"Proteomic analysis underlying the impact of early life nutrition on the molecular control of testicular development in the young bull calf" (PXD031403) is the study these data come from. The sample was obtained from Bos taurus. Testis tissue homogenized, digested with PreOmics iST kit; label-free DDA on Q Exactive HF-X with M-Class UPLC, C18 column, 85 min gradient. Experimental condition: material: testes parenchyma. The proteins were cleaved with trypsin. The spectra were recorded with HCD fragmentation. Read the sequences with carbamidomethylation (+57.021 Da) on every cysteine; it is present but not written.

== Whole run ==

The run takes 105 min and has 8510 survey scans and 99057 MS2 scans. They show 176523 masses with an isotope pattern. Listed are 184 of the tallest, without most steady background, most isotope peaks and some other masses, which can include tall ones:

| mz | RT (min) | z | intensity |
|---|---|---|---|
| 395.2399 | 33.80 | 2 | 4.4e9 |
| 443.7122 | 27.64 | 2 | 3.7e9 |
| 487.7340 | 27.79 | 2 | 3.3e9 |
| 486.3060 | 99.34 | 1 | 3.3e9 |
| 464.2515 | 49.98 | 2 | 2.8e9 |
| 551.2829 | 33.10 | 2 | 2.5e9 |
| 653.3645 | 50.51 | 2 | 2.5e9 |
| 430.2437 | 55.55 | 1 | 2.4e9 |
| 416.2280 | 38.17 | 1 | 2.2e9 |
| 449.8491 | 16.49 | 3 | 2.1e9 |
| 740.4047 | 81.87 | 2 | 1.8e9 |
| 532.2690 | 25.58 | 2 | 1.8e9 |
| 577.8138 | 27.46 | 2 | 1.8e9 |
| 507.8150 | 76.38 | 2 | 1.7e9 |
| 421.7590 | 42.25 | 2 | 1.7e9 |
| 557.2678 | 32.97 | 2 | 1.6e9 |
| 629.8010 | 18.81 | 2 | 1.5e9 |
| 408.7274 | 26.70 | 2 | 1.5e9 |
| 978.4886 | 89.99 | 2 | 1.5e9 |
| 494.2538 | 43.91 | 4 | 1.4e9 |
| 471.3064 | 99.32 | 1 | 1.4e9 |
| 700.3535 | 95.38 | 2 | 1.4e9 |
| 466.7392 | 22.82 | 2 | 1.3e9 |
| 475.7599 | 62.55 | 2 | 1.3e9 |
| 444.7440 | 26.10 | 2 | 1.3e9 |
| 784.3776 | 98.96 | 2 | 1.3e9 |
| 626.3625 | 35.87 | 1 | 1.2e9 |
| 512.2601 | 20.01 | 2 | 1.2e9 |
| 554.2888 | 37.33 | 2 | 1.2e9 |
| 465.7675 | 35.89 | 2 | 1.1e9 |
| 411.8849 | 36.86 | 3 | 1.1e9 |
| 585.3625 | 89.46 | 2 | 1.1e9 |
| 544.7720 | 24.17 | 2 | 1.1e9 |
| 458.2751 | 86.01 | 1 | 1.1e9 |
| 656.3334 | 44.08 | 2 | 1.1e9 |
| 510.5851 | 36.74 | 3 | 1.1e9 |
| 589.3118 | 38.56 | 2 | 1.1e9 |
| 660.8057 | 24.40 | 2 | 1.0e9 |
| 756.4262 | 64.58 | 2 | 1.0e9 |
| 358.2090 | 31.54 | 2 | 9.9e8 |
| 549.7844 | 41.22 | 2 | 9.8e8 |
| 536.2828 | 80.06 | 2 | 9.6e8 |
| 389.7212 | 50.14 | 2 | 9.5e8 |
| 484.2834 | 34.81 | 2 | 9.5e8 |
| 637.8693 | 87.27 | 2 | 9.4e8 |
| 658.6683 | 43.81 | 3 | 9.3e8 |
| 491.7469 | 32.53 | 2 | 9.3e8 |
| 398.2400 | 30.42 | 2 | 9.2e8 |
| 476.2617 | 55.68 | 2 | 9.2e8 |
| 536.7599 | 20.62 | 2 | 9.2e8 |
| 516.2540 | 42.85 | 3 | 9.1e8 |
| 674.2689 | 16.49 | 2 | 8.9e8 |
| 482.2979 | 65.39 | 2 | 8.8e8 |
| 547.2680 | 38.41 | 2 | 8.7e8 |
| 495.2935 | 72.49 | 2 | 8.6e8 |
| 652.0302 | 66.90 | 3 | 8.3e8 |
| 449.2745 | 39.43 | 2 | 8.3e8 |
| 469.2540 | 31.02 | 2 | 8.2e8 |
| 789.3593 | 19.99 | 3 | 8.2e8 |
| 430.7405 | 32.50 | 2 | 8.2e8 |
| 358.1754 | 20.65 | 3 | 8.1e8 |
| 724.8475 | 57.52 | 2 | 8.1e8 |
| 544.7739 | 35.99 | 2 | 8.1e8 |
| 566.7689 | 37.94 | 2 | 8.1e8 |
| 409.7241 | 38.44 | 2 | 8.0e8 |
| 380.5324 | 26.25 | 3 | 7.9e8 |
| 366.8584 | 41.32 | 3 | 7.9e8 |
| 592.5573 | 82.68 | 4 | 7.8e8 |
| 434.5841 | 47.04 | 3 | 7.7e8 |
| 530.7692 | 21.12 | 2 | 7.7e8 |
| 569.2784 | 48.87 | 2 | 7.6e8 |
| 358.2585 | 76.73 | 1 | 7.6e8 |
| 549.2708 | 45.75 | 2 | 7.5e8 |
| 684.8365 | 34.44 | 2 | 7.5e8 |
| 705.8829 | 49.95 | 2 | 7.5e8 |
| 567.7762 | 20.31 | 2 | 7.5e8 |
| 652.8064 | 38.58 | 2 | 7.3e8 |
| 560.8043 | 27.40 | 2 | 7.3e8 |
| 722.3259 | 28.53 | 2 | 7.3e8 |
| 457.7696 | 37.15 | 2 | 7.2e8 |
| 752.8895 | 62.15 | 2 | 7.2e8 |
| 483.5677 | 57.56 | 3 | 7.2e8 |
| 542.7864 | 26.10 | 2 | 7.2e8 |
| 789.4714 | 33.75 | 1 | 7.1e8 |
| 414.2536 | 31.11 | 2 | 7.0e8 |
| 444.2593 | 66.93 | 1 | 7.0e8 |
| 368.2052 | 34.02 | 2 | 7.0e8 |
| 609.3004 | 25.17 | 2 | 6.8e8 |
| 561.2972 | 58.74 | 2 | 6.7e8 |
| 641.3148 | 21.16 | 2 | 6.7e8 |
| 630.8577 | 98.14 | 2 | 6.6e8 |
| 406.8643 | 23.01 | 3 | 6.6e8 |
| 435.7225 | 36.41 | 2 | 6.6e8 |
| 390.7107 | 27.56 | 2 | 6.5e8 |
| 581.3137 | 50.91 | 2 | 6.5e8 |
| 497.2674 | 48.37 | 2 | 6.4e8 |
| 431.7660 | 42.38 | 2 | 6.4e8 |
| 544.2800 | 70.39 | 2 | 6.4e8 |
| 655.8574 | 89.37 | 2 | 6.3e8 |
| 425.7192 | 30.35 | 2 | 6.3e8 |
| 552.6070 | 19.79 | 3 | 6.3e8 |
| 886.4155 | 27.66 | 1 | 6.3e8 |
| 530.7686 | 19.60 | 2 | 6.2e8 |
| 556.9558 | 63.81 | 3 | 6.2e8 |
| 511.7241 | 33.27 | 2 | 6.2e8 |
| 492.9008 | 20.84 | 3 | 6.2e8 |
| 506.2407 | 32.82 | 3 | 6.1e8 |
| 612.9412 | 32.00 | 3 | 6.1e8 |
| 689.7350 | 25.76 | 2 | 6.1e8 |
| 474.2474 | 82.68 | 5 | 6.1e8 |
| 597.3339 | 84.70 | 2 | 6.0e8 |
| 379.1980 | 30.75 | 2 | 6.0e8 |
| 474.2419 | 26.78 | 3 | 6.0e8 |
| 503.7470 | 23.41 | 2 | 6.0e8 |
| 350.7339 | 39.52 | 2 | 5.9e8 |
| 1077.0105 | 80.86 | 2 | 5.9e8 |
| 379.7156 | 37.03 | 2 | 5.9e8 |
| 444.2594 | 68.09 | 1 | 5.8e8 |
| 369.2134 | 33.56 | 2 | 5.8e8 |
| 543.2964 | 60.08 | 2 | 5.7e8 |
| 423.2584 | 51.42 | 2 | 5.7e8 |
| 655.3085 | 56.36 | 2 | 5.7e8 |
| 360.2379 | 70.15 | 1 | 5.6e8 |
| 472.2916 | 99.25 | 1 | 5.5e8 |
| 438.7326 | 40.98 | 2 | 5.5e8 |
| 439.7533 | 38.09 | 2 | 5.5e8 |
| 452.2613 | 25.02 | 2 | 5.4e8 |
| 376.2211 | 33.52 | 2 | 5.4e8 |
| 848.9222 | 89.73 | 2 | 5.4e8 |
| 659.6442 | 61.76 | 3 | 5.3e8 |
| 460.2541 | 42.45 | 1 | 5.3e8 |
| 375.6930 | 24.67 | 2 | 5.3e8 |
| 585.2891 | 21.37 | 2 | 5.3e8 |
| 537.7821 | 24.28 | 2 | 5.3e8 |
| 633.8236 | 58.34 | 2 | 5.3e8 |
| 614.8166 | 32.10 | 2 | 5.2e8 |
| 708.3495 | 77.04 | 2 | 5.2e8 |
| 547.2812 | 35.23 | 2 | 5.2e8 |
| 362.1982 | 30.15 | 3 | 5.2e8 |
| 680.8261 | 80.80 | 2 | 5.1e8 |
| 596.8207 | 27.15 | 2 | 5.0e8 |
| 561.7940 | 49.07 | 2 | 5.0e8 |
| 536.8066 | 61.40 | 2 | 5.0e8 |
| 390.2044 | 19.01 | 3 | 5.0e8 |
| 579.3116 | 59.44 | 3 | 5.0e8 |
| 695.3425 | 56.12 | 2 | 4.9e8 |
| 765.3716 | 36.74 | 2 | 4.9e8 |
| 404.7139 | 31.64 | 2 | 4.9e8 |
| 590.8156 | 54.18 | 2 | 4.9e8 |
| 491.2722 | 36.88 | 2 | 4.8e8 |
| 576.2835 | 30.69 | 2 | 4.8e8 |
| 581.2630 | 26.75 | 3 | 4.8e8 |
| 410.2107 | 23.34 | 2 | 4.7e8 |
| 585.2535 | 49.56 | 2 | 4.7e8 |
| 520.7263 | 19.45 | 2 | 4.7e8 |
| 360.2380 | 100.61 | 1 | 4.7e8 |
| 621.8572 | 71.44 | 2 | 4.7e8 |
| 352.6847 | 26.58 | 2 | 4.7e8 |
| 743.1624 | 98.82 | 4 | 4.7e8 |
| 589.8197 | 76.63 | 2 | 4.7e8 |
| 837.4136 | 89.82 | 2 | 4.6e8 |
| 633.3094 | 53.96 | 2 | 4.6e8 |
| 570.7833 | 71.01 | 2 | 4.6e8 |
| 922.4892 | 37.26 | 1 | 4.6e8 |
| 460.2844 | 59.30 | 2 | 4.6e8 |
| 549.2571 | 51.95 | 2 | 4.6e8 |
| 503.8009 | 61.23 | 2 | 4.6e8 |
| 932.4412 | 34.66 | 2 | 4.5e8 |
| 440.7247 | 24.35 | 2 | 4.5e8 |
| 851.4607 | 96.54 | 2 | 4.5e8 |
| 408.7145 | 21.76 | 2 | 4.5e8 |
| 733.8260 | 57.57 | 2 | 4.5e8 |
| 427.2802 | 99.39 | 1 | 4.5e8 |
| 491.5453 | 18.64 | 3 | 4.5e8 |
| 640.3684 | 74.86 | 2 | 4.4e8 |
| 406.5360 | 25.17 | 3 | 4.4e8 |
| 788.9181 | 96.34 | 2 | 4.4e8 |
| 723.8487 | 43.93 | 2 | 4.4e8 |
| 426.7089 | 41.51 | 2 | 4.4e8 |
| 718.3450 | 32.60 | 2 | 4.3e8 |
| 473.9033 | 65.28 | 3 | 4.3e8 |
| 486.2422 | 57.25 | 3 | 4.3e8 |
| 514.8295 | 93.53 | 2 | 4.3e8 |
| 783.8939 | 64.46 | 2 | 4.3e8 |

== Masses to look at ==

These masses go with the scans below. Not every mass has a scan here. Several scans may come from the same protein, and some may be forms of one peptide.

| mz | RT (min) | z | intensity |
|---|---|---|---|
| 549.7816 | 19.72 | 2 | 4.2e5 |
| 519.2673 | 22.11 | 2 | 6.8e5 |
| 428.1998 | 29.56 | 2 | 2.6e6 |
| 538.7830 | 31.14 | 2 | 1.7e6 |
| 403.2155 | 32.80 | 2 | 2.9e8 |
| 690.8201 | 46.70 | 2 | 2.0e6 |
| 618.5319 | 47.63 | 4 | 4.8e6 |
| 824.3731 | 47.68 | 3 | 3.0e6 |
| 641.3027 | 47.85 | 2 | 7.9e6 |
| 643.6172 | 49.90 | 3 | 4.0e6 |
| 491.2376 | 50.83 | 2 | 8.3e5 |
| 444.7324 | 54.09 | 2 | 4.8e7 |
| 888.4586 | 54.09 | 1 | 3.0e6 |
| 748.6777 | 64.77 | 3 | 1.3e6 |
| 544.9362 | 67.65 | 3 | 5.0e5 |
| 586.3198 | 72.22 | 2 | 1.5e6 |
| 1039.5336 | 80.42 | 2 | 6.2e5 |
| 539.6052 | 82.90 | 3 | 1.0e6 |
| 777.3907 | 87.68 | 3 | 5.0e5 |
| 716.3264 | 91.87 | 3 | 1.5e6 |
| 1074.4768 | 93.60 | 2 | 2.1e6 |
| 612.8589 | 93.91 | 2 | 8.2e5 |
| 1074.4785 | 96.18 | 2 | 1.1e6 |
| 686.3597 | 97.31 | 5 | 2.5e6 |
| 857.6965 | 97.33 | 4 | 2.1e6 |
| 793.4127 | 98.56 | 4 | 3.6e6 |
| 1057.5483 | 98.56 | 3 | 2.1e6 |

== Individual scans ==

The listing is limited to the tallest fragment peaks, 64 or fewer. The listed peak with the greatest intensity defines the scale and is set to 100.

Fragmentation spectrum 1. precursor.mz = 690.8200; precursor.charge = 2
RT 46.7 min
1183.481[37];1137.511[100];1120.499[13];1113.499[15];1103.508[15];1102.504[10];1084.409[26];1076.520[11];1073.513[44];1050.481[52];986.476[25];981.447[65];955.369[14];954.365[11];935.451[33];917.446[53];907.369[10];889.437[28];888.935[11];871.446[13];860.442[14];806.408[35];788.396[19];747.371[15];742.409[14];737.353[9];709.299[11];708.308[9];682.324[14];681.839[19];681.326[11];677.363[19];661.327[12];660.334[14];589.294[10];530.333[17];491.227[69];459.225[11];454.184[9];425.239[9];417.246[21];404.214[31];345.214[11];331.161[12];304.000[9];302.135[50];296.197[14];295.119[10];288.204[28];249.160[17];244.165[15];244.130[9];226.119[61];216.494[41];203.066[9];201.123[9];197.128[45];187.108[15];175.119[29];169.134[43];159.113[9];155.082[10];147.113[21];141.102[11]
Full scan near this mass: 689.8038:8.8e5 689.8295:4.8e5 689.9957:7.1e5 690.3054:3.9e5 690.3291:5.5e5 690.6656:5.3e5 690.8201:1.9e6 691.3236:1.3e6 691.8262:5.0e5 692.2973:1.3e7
Likeliest peptide: GSVSDEEM(+15.99)LELR (confidence 99%)
From: Lymphocyte cytosolic protein 1 (LCP1, A0A3Q1LSN0)
Matched peaks: {"175.119": "y1", "288.204": "y2", "417.246": "y3", "530.333": "y4", "677.363": "y5", "806.408": "y6", "935.451": "y7", "1050.481": "y8", "1137.511": "y9", "244.130": "b3", "331.161": "b4", "660.334": "y5-NH3", "742.409": "y6-CH4SO", "788.396": "y6-H2O", "917.446": "y7-H2O", "459.225": "y7-H2O 2+", "986.476": "y8-CH4SO", "1073.513": "y9-CH4SO", "226.119": "b3-H2O", "302.135": "int(VSD)"}

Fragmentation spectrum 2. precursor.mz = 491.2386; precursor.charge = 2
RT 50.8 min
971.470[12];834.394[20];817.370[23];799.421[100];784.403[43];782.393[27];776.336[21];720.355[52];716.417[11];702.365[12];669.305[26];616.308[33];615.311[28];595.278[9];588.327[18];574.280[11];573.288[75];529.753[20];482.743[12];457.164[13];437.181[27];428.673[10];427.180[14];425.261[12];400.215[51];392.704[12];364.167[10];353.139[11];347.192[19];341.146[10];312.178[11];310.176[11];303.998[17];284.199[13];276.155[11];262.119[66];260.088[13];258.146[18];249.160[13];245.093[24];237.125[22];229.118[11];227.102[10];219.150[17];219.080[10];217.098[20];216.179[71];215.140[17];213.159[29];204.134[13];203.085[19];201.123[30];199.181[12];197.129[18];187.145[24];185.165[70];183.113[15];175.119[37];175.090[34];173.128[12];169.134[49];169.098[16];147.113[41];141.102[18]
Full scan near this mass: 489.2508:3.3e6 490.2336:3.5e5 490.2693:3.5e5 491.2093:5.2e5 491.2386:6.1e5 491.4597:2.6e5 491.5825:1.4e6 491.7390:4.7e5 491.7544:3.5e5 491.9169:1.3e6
Likeliest peptide: FNFPEAEK (confidence 99%)
From: TBC1 domain family member 8 (TBC1D8, F1N7K9)
Matched peaks: {"147.113": "y1", "276.155": "y2", "347.192": "y3", "573.288": "y5", "720.355": "y6", "834.394": "y7", "262.119": "b2", "258.146": "y2-H2O", "817.370": "y7-NH3", "245.093": "b2-NH3", "427.180": "int(PEAE)"}
Likely co-fragmented peptide: VLAMSGDPNYLHR (3+), giving y1 175.119, b2 213.159, b3 284.199, y2 312.178, y3 425.261, y4 588.327, y5 702.365, y6 799.421, y8 971.470

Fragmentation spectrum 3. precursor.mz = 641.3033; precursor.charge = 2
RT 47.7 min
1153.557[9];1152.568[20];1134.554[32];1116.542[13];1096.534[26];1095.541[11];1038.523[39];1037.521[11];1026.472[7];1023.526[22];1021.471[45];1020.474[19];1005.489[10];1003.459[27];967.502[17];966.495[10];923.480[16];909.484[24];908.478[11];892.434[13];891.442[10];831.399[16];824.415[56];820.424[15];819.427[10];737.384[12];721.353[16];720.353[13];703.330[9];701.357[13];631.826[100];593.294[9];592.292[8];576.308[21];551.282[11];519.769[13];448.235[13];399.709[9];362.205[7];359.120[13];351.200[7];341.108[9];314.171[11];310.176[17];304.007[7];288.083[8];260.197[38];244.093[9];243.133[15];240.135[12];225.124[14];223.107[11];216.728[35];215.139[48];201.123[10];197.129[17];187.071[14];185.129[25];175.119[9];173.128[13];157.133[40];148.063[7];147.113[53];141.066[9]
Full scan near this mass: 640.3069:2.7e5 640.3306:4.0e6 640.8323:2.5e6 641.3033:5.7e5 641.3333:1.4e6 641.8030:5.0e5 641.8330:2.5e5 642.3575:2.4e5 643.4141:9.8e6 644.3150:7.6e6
Likeliest peptide: ADGDVSSVAEGFK (confidence 99%)
From: Ataxin-10 (ATXN10, Q2TBW0)
Matched peaks: {"147.113": "y1", "351.200": "y3", "551.282": "y5", "737.384": "y7", "824.415": "y8", "923.480": "y9", "1095.541": "y11", "187.071": "b2", "244.093": "b3", "359.120": "b4", "720.353": "y7-NH3", "341.108": "b4-H2O", "288.083": "int(DGD)"}

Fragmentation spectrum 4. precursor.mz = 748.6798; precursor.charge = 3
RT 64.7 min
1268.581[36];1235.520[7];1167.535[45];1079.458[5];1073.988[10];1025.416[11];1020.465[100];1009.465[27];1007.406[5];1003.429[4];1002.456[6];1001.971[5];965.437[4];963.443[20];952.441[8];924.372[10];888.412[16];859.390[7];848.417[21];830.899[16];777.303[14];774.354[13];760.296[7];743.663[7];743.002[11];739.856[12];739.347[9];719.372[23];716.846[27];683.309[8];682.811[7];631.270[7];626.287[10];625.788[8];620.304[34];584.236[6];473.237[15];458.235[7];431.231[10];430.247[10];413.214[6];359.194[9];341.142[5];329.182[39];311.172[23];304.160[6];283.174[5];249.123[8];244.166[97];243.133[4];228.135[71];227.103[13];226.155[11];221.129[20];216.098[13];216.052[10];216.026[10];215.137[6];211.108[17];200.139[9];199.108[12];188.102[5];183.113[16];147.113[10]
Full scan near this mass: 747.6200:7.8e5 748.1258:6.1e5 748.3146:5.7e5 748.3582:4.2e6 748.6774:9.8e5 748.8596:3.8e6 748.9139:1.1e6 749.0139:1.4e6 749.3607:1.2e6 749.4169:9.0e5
Likeliest peptide: PENQDIDWGALEGETREER (confidence 90%)
From: Lymphocyte cytosolic protein 1 (LCP1, A0A3Q1LSN0)
Matched peaks: {"304.160": "y2", "716.846": "y12 2+", "774.354": "y13 2+", "830.899": "y14 2+", "888.412": "y15 2+", "952.441": "y16 2+", "1009.465": "y17 2+", "1073.988": "y18 2+", "227.103": "b2", "341.142": "b3", "584.236": "b5", "859.390": "y7-NH3", "199.108": "a2", "743.002": "prec-NH3 3+"}

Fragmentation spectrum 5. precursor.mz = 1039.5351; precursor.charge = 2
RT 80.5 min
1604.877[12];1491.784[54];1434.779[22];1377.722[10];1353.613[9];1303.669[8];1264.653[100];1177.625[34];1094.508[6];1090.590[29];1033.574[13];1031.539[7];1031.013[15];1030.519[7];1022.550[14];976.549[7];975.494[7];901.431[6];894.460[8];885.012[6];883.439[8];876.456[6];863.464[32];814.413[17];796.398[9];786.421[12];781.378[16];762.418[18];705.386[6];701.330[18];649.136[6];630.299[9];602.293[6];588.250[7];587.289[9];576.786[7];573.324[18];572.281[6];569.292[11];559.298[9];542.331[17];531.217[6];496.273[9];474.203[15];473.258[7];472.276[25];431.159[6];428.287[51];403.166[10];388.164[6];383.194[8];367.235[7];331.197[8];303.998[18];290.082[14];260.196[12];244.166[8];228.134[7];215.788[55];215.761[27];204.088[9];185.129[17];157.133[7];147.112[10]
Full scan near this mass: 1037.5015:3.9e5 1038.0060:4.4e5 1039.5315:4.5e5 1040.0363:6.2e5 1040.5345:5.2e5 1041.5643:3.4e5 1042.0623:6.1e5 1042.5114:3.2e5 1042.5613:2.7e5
Likeliest peptide: ALECLGGISSGGLTGYNPALK (confidence 75%) or another sequence or form (confidence 25%)
Matched peaks: {"147.112": "y1", "260.196": "y2", "428.287": "y4", "542.331": "y5", "705.386": "y6", "762.418": "y7", "863.464": "y8", "976.549": "y9", "1033.574": "y10", "1090.590": "y11", "1177.625": "y12", "1264.653": "y13", "1491.784": "y16", "1604.877": "y17", "185.129": "b2", "474.203": "b4", "587.289": "b5", "701.330": "b7", "814.413": "b8", "796.398": "b8-H2O", "883.439": "b9-H2O", "157.133": "a2", "786.421": "a8", "1030.519": "prec-H2O 2+", "1031.013": "prec-NH3 2+", "228.134": "int(LGG)", "290.082": "int(EC)", "388.164": "int(CLGG)", "403.166": "int(LEC)"}

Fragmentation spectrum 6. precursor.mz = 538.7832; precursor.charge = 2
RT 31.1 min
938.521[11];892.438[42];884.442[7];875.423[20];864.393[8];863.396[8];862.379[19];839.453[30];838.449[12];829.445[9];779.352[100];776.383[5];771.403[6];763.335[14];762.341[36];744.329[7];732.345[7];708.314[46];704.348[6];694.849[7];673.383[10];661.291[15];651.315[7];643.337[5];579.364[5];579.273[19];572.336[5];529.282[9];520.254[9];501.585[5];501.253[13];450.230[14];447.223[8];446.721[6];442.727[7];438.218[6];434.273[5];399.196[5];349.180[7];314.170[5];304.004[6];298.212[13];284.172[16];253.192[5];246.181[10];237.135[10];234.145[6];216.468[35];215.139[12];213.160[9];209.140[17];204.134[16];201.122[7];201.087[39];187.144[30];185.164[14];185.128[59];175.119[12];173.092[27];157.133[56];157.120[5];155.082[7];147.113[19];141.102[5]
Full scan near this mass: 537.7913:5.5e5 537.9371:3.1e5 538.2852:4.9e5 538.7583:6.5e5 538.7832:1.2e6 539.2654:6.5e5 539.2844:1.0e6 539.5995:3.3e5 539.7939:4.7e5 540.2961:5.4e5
Likeliest peptide: ALIAEETSSR (confidence 99%)
From: TBC1 domain family member 8 (TBC1D8, F1N7K9)
Matched peaks: {"175.119": "y1", "349.180": "y3", "450.230": "y4", "579.273": "y5", "708.314": "y6", "779.352": "y7", "892.438": "y8", "446.721": "y8 2+", "185.128": "b2", "298.212": "b3", "884.442": "b9-H2O", "157.133": "a2", "173.092": "int(AE-CO)", "201.087": "int(AE)", "314.170": "int(IAE)"}

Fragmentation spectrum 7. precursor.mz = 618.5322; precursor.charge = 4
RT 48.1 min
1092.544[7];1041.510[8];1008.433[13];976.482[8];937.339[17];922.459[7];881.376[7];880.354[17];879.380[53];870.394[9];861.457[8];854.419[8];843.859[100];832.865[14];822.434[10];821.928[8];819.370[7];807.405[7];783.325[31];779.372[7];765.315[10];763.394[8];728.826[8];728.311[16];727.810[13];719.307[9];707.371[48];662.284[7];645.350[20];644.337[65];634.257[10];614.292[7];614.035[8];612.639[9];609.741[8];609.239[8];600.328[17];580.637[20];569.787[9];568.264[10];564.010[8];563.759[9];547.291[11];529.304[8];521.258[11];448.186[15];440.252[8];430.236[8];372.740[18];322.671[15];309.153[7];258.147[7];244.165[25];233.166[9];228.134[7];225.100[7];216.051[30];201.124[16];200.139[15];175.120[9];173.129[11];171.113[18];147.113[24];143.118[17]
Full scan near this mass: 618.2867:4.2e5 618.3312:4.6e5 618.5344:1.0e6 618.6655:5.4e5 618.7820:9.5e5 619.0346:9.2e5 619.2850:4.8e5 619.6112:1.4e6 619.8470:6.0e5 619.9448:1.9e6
Likeliest peptide: TREEECHFYAGGQVYPGEVSR (confidence 90%)
From: Peroxiredoxin-4 (PRDX4, Q9BGI2)
Matched peaks: {"175.120": "y1", "547.291": "y5", "644.337": "y6", "322.671": "y6 2+", "807.405": "y7", "662.284": "b10 2+", "719.307": "b12 2+", "783.325": "b13 2+", "832.865": "b14 2+", "614.035": "prec-H2O 4+", "614.292": "prec-H2O 4+ isotope"}

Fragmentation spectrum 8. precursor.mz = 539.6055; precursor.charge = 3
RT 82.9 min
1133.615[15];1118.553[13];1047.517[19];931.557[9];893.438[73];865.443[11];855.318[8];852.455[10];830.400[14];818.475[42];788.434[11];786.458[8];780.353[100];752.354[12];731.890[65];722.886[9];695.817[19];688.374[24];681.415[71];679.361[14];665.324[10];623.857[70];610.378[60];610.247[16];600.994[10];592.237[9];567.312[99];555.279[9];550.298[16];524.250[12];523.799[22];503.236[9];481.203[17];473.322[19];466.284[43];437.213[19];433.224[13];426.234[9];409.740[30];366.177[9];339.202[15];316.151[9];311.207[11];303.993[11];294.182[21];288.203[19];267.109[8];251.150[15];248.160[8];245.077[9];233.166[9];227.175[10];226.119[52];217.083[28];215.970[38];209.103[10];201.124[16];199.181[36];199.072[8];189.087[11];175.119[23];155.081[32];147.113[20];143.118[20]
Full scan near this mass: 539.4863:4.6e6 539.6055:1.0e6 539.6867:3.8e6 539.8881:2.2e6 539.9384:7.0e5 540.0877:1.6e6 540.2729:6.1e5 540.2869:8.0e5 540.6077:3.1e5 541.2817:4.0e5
Likeliest peptide: LLDENMDHLIEFK (confidence 90%)
From: TBC1 domain family member 8 (TBC1D8, F1N7K9)
Matched peaks: {"147.113": "y1", "294.182": "y2", "786.458": "y6", "695.817": "y11 2+", "752.354": "y12 2+", "227.175": "b2", "199.181": "a2"}

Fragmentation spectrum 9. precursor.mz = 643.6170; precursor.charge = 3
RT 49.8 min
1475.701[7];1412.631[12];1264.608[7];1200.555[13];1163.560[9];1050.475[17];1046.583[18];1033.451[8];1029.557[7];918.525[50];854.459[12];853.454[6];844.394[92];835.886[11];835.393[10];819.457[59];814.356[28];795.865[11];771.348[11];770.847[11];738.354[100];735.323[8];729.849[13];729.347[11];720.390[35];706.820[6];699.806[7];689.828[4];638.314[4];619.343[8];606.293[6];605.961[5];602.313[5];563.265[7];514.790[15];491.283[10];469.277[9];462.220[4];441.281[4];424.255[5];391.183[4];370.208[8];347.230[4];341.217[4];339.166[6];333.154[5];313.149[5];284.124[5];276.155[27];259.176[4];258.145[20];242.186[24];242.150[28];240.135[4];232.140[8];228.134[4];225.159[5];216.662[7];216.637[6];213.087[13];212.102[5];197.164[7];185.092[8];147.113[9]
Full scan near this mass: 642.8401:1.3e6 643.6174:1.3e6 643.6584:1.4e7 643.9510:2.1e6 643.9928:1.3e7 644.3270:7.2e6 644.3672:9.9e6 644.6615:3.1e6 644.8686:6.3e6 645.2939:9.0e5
Likeliest peptide: DSVSAAWNTYDTDRDGR (confidence 90%)
From: Reticulocalbin-3 (RCN3, Q2KJ39)
Matched peaks: {"232.140": "y2", "699.806": "y11 2+", "735.323": "y12 2+", "770.847": "y13 2+", "814.356": "y14 2+", "284.124": "b3-H2O", "771.348": "y13 2+ isotope"}
Likely co-fragmented peptide: GAIQVVTQGSSLK (2+), giving y1 147.113, b3 242.150, y3 347.230, b4 370.208, b5 469.277, y5 491.283, y6 619.343, y7 720.390, y8 819.457, y9 918.525, y10 1046.583

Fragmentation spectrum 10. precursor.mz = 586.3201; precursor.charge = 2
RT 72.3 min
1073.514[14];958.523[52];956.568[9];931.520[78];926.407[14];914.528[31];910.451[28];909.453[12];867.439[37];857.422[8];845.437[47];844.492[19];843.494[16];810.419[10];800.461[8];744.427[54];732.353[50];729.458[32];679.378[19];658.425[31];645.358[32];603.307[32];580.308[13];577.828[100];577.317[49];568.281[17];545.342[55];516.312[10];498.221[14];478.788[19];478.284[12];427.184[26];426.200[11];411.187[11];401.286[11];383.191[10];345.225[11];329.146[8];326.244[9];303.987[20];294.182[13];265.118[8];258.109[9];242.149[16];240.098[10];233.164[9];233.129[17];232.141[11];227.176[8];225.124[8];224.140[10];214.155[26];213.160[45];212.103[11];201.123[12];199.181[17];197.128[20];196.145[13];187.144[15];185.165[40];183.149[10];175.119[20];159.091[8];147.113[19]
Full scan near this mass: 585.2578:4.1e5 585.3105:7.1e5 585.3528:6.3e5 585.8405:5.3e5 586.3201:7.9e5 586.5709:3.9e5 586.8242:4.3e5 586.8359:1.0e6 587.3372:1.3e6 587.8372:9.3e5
Likeliest peptide: QEAVVEDLLR (confidence 99%)
From: Nuclear factor NF-kappa-B p105 subunit (NFKB1, A0AAA9T8S7)
Matched peaks: {"175.119": "y1", "401.286": "y3", "516.312": "y4", "645.358": "y5", "744.427": "y6", "843.494": "y7", "914.528": "y8", "258.109": "b2", "329.146": "b3", "240.098": "b2-H2O", "411.187": "b4-NH3", "577.317": "prec-H2O 2+"}
Likely co-fragmented peptide: QLSDAISIIGR (2+), giving y2 232.141, b2 242.149, y3 345.225, y5 545.342, y6 658.425, y7 729.458, y8 844.492, y9 931.520

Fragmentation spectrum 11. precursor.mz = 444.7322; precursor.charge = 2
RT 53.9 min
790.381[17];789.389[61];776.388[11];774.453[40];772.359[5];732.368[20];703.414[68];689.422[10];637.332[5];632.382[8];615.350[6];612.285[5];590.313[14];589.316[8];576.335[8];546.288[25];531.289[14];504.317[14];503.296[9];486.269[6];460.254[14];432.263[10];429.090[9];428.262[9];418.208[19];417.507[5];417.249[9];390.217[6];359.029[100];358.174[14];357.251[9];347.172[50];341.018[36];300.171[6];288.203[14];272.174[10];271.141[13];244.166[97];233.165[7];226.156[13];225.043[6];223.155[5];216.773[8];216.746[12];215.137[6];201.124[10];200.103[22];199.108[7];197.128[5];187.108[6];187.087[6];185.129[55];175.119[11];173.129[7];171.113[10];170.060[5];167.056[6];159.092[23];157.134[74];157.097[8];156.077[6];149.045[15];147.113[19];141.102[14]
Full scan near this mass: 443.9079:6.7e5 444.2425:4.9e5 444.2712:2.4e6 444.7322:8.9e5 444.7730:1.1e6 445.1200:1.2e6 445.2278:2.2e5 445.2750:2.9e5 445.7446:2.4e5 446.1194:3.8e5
Likeliest peptide: VGWEELR (confidence 99%)
From: Reticulocalbin-3 (RCN3, Q2KJ39)
Matched peaks: {"175.119": "y1", "288.203": "y2", "417.249": "y3", "546.288": "y4", "732.368": "y5", "789.389": "y6", "157.097": "b2", "358.174": "y5-NH3 2+", "772.359": "y6-NH3", "159.092": "immonium W"}
Likely co-fragmented peptide: LAAQFIPK (2+), giving y1 147.113, b2 185.129, y2 244.166, y3 357.251, y4 504.317, y6 703.414, y7 774.453

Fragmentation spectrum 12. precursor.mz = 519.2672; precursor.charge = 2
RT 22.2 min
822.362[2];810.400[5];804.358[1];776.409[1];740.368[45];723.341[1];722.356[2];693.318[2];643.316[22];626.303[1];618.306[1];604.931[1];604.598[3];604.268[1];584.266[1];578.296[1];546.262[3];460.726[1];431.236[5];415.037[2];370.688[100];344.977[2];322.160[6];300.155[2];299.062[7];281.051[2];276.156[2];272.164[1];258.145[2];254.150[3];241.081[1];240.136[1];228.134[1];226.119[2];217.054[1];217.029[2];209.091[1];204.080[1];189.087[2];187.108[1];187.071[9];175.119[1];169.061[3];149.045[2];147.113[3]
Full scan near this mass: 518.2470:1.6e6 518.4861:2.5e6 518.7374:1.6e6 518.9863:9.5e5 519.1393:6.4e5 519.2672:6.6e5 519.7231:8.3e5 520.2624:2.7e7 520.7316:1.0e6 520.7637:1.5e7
Likeliest peptide: VQAEYNSVK (confidence 85%) or another sequence or form (confidence 15%)
From: Fibronectin type-III domain-containing protein 3A (FNDC3A, A0A3Q1LW57)
Matched peaks: {"147.113": "y1", "810.400": "y7", "228.134": "b2", "460.726": "y8-H2O 2+"}
Likely co-fragmented peptide: EGIPPDQQR (2+), giving y1 175.119, b2 187.071, b3 300.155, y3 431.236, y4 546.262, y5 643.316, y6 740.368

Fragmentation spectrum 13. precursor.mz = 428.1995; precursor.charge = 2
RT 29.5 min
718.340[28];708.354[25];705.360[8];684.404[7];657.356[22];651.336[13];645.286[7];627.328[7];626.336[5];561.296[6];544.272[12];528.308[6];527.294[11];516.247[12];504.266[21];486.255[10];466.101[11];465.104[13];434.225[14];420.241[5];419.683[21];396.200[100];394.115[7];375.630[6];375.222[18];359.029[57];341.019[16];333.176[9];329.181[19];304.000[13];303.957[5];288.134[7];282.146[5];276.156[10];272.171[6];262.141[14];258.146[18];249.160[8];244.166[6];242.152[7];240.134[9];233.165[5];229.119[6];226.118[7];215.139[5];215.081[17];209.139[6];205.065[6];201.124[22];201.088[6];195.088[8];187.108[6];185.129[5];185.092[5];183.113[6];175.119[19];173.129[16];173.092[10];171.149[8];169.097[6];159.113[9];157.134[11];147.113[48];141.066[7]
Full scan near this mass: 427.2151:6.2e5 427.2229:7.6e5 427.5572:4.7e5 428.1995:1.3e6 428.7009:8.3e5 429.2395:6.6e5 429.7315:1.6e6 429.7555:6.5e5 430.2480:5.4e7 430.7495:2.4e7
Likeliest peptide: M(+15.99)GFEVEK (confidence 99%)
From: Ataxin-10 (ATXN10, Q2TBW0)
Matched peaks: {"147.113": "y1", "276.156": "y2", "375.222": "y3", "504.266": "y4", "651.336": "y5", "708.354": "y6", "205.065": "b2", "258.146": "y2-H2O", "486.255": "y4-H2O", "141.066": "b2-CH4SO", "288.134": "b3-CH4SO", "516.247": "b5-CH4SO", "645.286": "b6-CH4SO", "396.200": "prec-CH4SO 2+", "419.683": "prec-NH3 2+"}

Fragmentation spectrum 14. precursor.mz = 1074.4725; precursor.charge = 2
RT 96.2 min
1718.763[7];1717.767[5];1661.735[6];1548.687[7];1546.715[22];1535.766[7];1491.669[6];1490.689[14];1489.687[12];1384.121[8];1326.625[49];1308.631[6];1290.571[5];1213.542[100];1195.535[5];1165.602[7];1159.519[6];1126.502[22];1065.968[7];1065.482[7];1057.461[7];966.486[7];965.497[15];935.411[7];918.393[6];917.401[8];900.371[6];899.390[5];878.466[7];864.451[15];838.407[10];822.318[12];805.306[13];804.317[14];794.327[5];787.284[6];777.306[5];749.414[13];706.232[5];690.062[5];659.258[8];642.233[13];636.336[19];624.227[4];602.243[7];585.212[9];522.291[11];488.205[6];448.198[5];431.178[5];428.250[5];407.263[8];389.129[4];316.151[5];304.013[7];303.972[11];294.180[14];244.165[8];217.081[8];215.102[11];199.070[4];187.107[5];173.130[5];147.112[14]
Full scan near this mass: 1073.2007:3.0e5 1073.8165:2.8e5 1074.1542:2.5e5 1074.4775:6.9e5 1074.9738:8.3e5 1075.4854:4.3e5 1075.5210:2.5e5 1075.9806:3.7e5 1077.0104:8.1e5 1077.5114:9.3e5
Likeliest peptide: unidentified

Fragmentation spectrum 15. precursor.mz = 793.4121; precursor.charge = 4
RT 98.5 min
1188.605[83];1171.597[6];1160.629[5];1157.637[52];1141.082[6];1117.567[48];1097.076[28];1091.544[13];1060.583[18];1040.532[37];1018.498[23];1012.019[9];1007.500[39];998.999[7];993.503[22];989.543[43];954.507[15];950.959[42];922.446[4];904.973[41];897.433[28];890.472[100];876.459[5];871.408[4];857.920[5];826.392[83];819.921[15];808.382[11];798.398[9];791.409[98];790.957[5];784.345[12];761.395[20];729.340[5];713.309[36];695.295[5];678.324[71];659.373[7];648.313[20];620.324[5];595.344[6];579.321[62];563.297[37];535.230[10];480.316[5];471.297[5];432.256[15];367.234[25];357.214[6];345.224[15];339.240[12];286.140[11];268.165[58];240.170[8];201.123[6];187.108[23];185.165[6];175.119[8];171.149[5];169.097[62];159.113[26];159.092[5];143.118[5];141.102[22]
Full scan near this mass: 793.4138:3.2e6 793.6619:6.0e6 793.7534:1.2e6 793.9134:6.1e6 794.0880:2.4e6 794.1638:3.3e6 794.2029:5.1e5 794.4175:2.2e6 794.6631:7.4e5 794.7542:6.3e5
Likeliest peptide: AYYHLLEQVAPKGDEEGIPAVVIDMSGLR (confidence 99%)
From: Lymphocyte cytosolic protein 1 (LCP1, A0A3Q1LSN0)
Matched peaks: {"175.119": "y1", "345.224": "y3", "432.256": "y4", "563.297": "y5", "678.324": "y6", "791.409": "y7", "890.472": "y8", "989.543": "y9", "1060.583": "y10", "1157.637": "y11", "579.321": "y11 2+", "535.230": "b4", "648.313": "b5", "761.395": "b6", "1018.498": "b8", "1117.567": "b9", "1188.605": "b10", "857.920": "b15 2+", "922.446": "b16 2+", "950.959": "b17 2+", "1007.500": "b18 2+", "1091.544": "b20 2+", "1141.082": "b21 2+", "141.102": "int(AP-CO)", "169.097": "int(AP)", "268.165": "int(VAP)", "367.234": "int(PAVV)", "480.316": "int(PAVVI)", "595.344": "int(PAVVID)"}

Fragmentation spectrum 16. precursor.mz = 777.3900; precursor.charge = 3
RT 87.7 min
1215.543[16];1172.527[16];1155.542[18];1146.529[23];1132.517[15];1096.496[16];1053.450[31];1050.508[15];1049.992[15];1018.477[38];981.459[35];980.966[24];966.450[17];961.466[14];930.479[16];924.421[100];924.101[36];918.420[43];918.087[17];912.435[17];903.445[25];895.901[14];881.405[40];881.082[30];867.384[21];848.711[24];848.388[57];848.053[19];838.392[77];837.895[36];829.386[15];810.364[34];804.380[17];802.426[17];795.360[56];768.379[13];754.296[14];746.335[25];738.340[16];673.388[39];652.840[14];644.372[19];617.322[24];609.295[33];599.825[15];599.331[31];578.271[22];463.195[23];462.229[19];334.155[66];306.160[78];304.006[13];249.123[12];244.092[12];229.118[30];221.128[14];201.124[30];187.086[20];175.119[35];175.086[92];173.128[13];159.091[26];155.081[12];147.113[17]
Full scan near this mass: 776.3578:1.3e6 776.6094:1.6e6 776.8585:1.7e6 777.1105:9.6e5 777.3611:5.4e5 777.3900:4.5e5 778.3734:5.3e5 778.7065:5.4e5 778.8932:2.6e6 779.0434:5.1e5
Likeliest peptide: LLDNEGFDLDPGLQEPSQITK via the M+1 peak (confidence 70%) or another sequence or form (confidence 30%)
From: TBC1 domain family member 8 (TBC1D8, F1N7K9), if the peptide is right
Matched peaks: {"147.113": "y1", "673.388": "y6", "802.426": "y7", "930.479": "y8", "599.331": "y11 2+", "1132.517": "b10"}

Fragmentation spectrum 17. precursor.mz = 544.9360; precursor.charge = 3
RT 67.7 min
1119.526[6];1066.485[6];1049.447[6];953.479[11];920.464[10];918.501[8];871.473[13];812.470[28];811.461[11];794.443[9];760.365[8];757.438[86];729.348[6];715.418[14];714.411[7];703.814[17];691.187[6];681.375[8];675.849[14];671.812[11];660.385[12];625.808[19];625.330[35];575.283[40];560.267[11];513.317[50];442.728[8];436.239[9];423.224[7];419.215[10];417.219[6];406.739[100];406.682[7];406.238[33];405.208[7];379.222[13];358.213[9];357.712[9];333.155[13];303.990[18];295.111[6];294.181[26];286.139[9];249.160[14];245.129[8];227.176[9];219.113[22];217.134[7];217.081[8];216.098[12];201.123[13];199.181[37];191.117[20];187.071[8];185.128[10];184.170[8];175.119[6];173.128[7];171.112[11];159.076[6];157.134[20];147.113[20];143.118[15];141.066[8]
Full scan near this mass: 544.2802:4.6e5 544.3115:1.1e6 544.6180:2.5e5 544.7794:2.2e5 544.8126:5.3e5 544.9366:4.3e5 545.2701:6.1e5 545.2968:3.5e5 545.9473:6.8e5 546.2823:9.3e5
Against scan 8, the neutral mass is about 15.99 Da heavier. The peaks in common include that scan's b2, y1 and y2. Moved by the same mass, divided by the ion's charge: scan 8's y11 2+ to 703.814, y12 2+ to 760.365.
Likeliest peptide: LLDENM(+15.99)DHLIEFK (confidence 90%)
From: TBC1 domain family member 8 (TBC1D8, F1N7K9)
Matched peaks: {"147.113": "y1", "294.181": "y2", "423.224": "y3", "703.814": "y11 2+", "760.365": "y12 2+", "227.176": "b2", "405.208": "y3-H2O", "442.728": "y7-NH3 2+", "671.812": "y11-CH4SO 2+", "199.181": "a2"}
Likely co-fragmented peptide: FANPFPAAVR (2+), giving y1 175.119, b2 219.113, b3 333.155, y5 513.317, y6 660.385, y7 757.438, y8 871.473

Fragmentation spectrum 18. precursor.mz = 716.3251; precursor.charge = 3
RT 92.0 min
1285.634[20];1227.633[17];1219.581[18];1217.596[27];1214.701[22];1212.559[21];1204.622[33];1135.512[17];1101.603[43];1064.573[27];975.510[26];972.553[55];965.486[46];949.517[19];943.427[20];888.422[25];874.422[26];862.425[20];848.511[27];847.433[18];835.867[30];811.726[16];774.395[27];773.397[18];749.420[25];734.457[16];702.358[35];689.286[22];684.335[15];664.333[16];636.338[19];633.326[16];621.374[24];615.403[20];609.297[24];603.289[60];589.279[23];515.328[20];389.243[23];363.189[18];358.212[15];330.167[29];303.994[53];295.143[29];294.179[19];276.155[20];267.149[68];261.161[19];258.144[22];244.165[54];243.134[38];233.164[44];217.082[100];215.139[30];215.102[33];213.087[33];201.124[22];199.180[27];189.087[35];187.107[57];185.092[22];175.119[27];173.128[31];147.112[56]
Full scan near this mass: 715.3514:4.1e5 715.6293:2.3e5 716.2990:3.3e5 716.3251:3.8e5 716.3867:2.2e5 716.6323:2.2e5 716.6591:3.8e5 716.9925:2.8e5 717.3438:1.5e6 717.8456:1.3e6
Likeliest peptide: VDTDGNGYISCSELNDLFK (confidence 90%)
From: Lymphocyte cytosolic protein 1 (LCP1, A0A3Q1LSN0)
Matched peaks: {"147.112": "y1", "294.179": "y2", "636.338": "y5", "749.420": "y6", "965.486": "y8", "1212.559": "y10", "215.102": "b2", "187.107": "a2"}
Likely co-fragmented peptide: SELEDEILILEK (2+), giving b2 217.082, y2 276.155, b3 330.167, y5 615.403, y8 972.553, y9 1101.603

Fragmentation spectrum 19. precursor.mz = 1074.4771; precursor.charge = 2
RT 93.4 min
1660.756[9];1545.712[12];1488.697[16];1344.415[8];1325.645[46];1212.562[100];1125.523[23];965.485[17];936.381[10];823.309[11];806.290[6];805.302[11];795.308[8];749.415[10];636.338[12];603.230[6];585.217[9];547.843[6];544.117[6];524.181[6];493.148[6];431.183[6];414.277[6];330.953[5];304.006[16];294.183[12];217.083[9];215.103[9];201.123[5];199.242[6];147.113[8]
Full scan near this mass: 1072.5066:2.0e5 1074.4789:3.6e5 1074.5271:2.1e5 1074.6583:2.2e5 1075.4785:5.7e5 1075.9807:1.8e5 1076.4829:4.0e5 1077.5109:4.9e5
Against scan 18, the neutral mass is about 0.99 Da heavier. Recurring here: scan 18's b2, y1, y2, y5, y6, y8 and y10.
Likeliest peptide: VDTDGN(+0.98)GYISCSELNDLFK (confidence 98%)
From: Lymphocyte cytosolic protein 1 (LCP1, A0A3Q1LSN0)
Matched peaks: {"147.113": "y1", "294.183": "y2", "636.338": "y5", "749.415": "y6", "965.485": "y8", "1125.523": "y9", "1212.562": "y10", "1325.645": "y11", "1488.697": "y12", "1545.712": "y13", "1660.756": "y14", "215.103": "b2", "431.183": "b4", "603.230": "b6", "823.309": "b8", "936.381": "b9", "585.217": "b6-H2O", "805.302": "b8-H2O", "806.290": "b8-NH3", "201.123": "int(IS)", "217.083": "int(DT)"}

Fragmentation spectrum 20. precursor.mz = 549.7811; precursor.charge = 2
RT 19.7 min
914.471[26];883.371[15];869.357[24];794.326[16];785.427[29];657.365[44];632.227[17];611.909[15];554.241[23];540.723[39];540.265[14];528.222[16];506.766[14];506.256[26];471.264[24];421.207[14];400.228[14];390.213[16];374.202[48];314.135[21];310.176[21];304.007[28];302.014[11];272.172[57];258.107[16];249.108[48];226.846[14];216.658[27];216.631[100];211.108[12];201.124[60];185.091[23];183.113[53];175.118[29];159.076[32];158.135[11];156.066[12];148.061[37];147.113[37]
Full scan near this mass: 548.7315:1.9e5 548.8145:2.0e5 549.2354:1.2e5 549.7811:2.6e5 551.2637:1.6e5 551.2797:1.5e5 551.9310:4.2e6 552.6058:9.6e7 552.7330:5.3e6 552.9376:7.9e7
Likeliest peptide: SPEQSVAQPR (confidence 99%)
From: Condensin-2 complex subunit H2 (NCAPH2, Q3SZL8)
Matched peaks: {"175.118": "y1", "272.172": "y2", "400.228": "y3", "471.264": "y4", "657.365": "y6", "785.427": "y7", "914.471": "y8", "506.256": "y9 2+", "185.091": "b2", "314.135": "b3"}

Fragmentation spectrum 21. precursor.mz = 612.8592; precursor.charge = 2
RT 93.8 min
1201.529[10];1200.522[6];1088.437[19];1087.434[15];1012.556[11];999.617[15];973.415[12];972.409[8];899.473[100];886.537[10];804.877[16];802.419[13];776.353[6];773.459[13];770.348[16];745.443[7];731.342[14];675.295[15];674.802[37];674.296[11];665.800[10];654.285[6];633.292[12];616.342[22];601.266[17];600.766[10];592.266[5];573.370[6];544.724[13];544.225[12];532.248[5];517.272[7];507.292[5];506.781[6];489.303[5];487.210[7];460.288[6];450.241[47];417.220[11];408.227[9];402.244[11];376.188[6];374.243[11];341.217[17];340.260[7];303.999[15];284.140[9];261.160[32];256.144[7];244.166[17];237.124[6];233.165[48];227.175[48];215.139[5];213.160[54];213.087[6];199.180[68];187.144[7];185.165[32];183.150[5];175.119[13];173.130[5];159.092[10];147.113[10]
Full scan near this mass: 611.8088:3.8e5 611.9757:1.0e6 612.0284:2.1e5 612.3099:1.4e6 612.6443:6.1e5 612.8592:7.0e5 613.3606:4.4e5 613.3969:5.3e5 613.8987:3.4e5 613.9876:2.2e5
Likeliest peptide: LVIPWVDVQR (confidence 99%)
From: TBC1 domain family member 8 (TBC1D8, F1N7K9)
Matched peaks: {"175.119": "y1", "402.244": "y3", "517.272": "y4", "616.342": "y5", "802.419": "y6", "899.473": "y7", "450.241": "y7 2+", "1012.556": "y8", "506.781": "y8 2+", "213.160": "b2", "185.165": "a2", "159.092": "immonium W"}
Likely co-fragmented peptide: ILFIFIDSDHTDNQR (3+), giving b2 227.175, b3 374.243, y3 417.220, y4 532.248, y5 633.292, y6 770.348, y8 972.409, y9 1087.434, y10 1200.522

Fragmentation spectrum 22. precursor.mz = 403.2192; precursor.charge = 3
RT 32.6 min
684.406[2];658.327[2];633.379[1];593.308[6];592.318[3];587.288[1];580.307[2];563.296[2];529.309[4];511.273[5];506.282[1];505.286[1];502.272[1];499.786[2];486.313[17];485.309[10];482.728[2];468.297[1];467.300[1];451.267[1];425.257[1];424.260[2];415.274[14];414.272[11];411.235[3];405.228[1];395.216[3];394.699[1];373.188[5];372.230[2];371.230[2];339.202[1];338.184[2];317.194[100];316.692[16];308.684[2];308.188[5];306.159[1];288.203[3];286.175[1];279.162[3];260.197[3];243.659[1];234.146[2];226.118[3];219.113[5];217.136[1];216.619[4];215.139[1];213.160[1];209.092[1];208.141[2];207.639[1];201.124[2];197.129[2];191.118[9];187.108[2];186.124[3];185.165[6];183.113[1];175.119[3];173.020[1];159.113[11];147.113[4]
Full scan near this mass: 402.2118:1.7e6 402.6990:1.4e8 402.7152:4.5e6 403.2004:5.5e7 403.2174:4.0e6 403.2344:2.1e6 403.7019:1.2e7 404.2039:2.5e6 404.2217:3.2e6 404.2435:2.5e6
Likeliest peptide: SVAEHSLHLSK (confidence 50%) or another sequence or form (confidence 50%)
From: Peroxiredoxin-4 (PRDX4, Q9BGI2), if the peptide is right
Matched peaks: {"147.113": "y1", "234.146": "y2", "684.406": "y6", "411.235": "y7 2+", "511.273": "y9 2+", "187.108": "b2", "502.272": "y9-H2O 2+", "159.113": "a2"}

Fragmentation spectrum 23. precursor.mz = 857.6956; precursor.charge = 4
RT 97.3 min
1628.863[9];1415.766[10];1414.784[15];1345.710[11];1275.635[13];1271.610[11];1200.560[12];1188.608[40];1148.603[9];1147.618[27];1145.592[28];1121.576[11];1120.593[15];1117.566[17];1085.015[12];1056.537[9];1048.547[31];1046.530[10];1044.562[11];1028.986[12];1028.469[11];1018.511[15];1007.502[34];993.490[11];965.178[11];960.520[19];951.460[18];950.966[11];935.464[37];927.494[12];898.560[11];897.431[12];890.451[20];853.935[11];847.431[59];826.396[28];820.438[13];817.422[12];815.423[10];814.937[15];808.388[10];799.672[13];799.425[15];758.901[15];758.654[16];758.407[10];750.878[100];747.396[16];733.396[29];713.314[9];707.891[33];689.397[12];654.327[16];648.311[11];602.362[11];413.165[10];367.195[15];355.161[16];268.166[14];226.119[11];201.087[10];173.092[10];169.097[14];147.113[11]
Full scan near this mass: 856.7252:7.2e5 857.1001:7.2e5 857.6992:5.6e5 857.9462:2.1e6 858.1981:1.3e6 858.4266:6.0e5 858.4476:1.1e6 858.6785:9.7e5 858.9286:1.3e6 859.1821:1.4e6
Against scan 15, this peptide measures about 257.13 Da heavier. The peaks in common include that scan's b5, b8, b9, b10, b17 2+ and b18 2+. Moved by the same mass: scan 15's y3 to 602.362 (y5 here), y4 to 689.397 (y6 here), y5 to 820.438 (y7 here), y6 to 935.464 (y8 here), y7 to 1048.547 (y9 here).
Likeliest peptide: AYYHLLEQVAPKGDEEGIPAVVIDMSGLREK (confidence 99%)
From: Lymphocyte cytosolic protein 1 (LCP1, A0A3Q1LSN0)
Matched peaks: {"147.113": "y1", "602.362": "y5", "689.397": "y6", "820.438": "y7", "935.464": "y8", "1048.547": "y9", "1147.618": "y10", "1414.784": "y13", "707.891": "y13 2+", "1120.593": "y21 2+", "747.396": "y21 3+", "927.494": "y26 3+", "965.178": "y27 3+", "758.407": "y28 4+", "648.311": "b5", "890.451": "b7", "1018.511": "b8", "1117.566": "b9", "1188.608": "b10", "950.966": "b17 2+", "1007.502": "b18 2+", "268.166": "int(VAP)", "758.654": "y28 4+ isotope", "758.901": "y28 4+ 2nd isotope", "951.460": "b17 2+ isotope"}

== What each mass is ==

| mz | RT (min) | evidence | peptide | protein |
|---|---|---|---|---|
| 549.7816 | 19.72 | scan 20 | SPEQSVAQPR | NCAPH2 |
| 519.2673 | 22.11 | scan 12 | VQAEYNSVK | FNDC3A |
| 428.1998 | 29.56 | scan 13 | M(+15.99)GFEVEK | ATXN10 |
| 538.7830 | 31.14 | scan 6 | ALIAEETSSR | TBC1D8 |
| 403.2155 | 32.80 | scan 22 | SVAEHSLHLSK (uncertain) | PRDX4, if the peptide is right |
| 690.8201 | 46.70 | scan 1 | GSVSDEEM(+15.99)LELR | LCP1 |
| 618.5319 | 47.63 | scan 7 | TREEECHFYAGGQVYPGEVSR | PRDX4 |
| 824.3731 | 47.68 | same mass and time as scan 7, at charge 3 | TREEECHFYAGGQVYPGEVSR | PRDX4 |
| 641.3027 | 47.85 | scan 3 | ADGDVSSVAEGFK | ATXN10 |
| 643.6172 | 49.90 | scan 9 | DSVSAAWNTYDTDRDGR | RCN3 |
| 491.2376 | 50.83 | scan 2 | FNFPEAEK | TBC1D8 |
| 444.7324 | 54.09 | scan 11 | VGWEELR | RCN3 |
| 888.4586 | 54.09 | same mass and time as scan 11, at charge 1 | VGWEELR | RCN3 |
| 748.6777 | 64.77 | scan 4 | PENQDIDWGALEGETREER | LCP1 |
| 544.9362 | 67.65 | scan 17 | LLDENM(+15.99)DHLIEFK | TBC1D8 |
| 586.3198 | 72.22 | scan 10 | QEAVVEDLLR | NFKB1 |
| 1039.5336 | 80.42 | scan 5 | ALECLGGISSGGLTGYNPALK (uncertain) | - |
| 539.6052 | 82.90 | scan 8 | LLDENMDHLIEFK | TBC1D8 |
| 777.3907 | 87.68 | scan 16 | LLDNEGFDLDPGLQEPSQITK via the M+1 peak (uncertain) | TBC1D8, if the peptide is right |
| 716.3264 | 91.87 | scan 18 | VDTDGNGYISCSELNDLFK | LCP1 |
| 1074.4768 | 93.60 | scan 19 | VDTDGN(+0.98)GYISCSELNDLFK | LCP1 |
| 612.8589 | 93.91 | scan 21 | LVIPWVDVQR | TBC1D8 |
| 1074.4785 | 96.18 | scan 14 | unassigned | - |
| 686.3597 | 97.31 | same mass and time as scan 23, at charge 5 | AYYHLLEQVAPKGDEEGIPAVVIDMSGLREK | LCP1 |
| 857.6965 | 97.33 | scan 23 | AYYHLLEQVAPKGDEEGIPAVVIDMSGLREK | LCP1 |
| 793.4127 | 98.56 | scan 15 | AYYHLLEQVAPKGDEEGIPAVVIDMSGLR | LCP1 |
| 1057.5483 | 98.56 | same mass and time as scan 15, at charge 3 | AYYHLLEQVAPKGDEEGIPAVVIDMSGLR | LCP1 |

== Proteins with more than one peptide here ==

- Scans 1, 4, 15, 18, 19 and 23: 5 peptides of Lymphocyte cytosolic protein 1 (LCP1, A0A3Q1LSN0). These scans cover residues 4-15, 21-39, 307-337 and 389-407 of its 636 residues.
- Scans 2, 6, 8, 17 and 21: 4 peptides of TBC1 domain family member 8 (TBC1D8, F1N7K9). These scans cover residues 135-144, 166-173, 213-222 and 899-911 of its 1157 residues. Scan 16 may belong here too.
- Scans 3 and 13: 2 peptides of Ataxin-10 (ATXN10, Q2TBW0). These scans cover residues 359-371 and 453-459 of its 475 residues.
- Scans 9 and 11: 2 peptides of Reticulocalbin-3 (RCN3, Q2KJ39). These scans cover residues 116-139 of its 328 residues.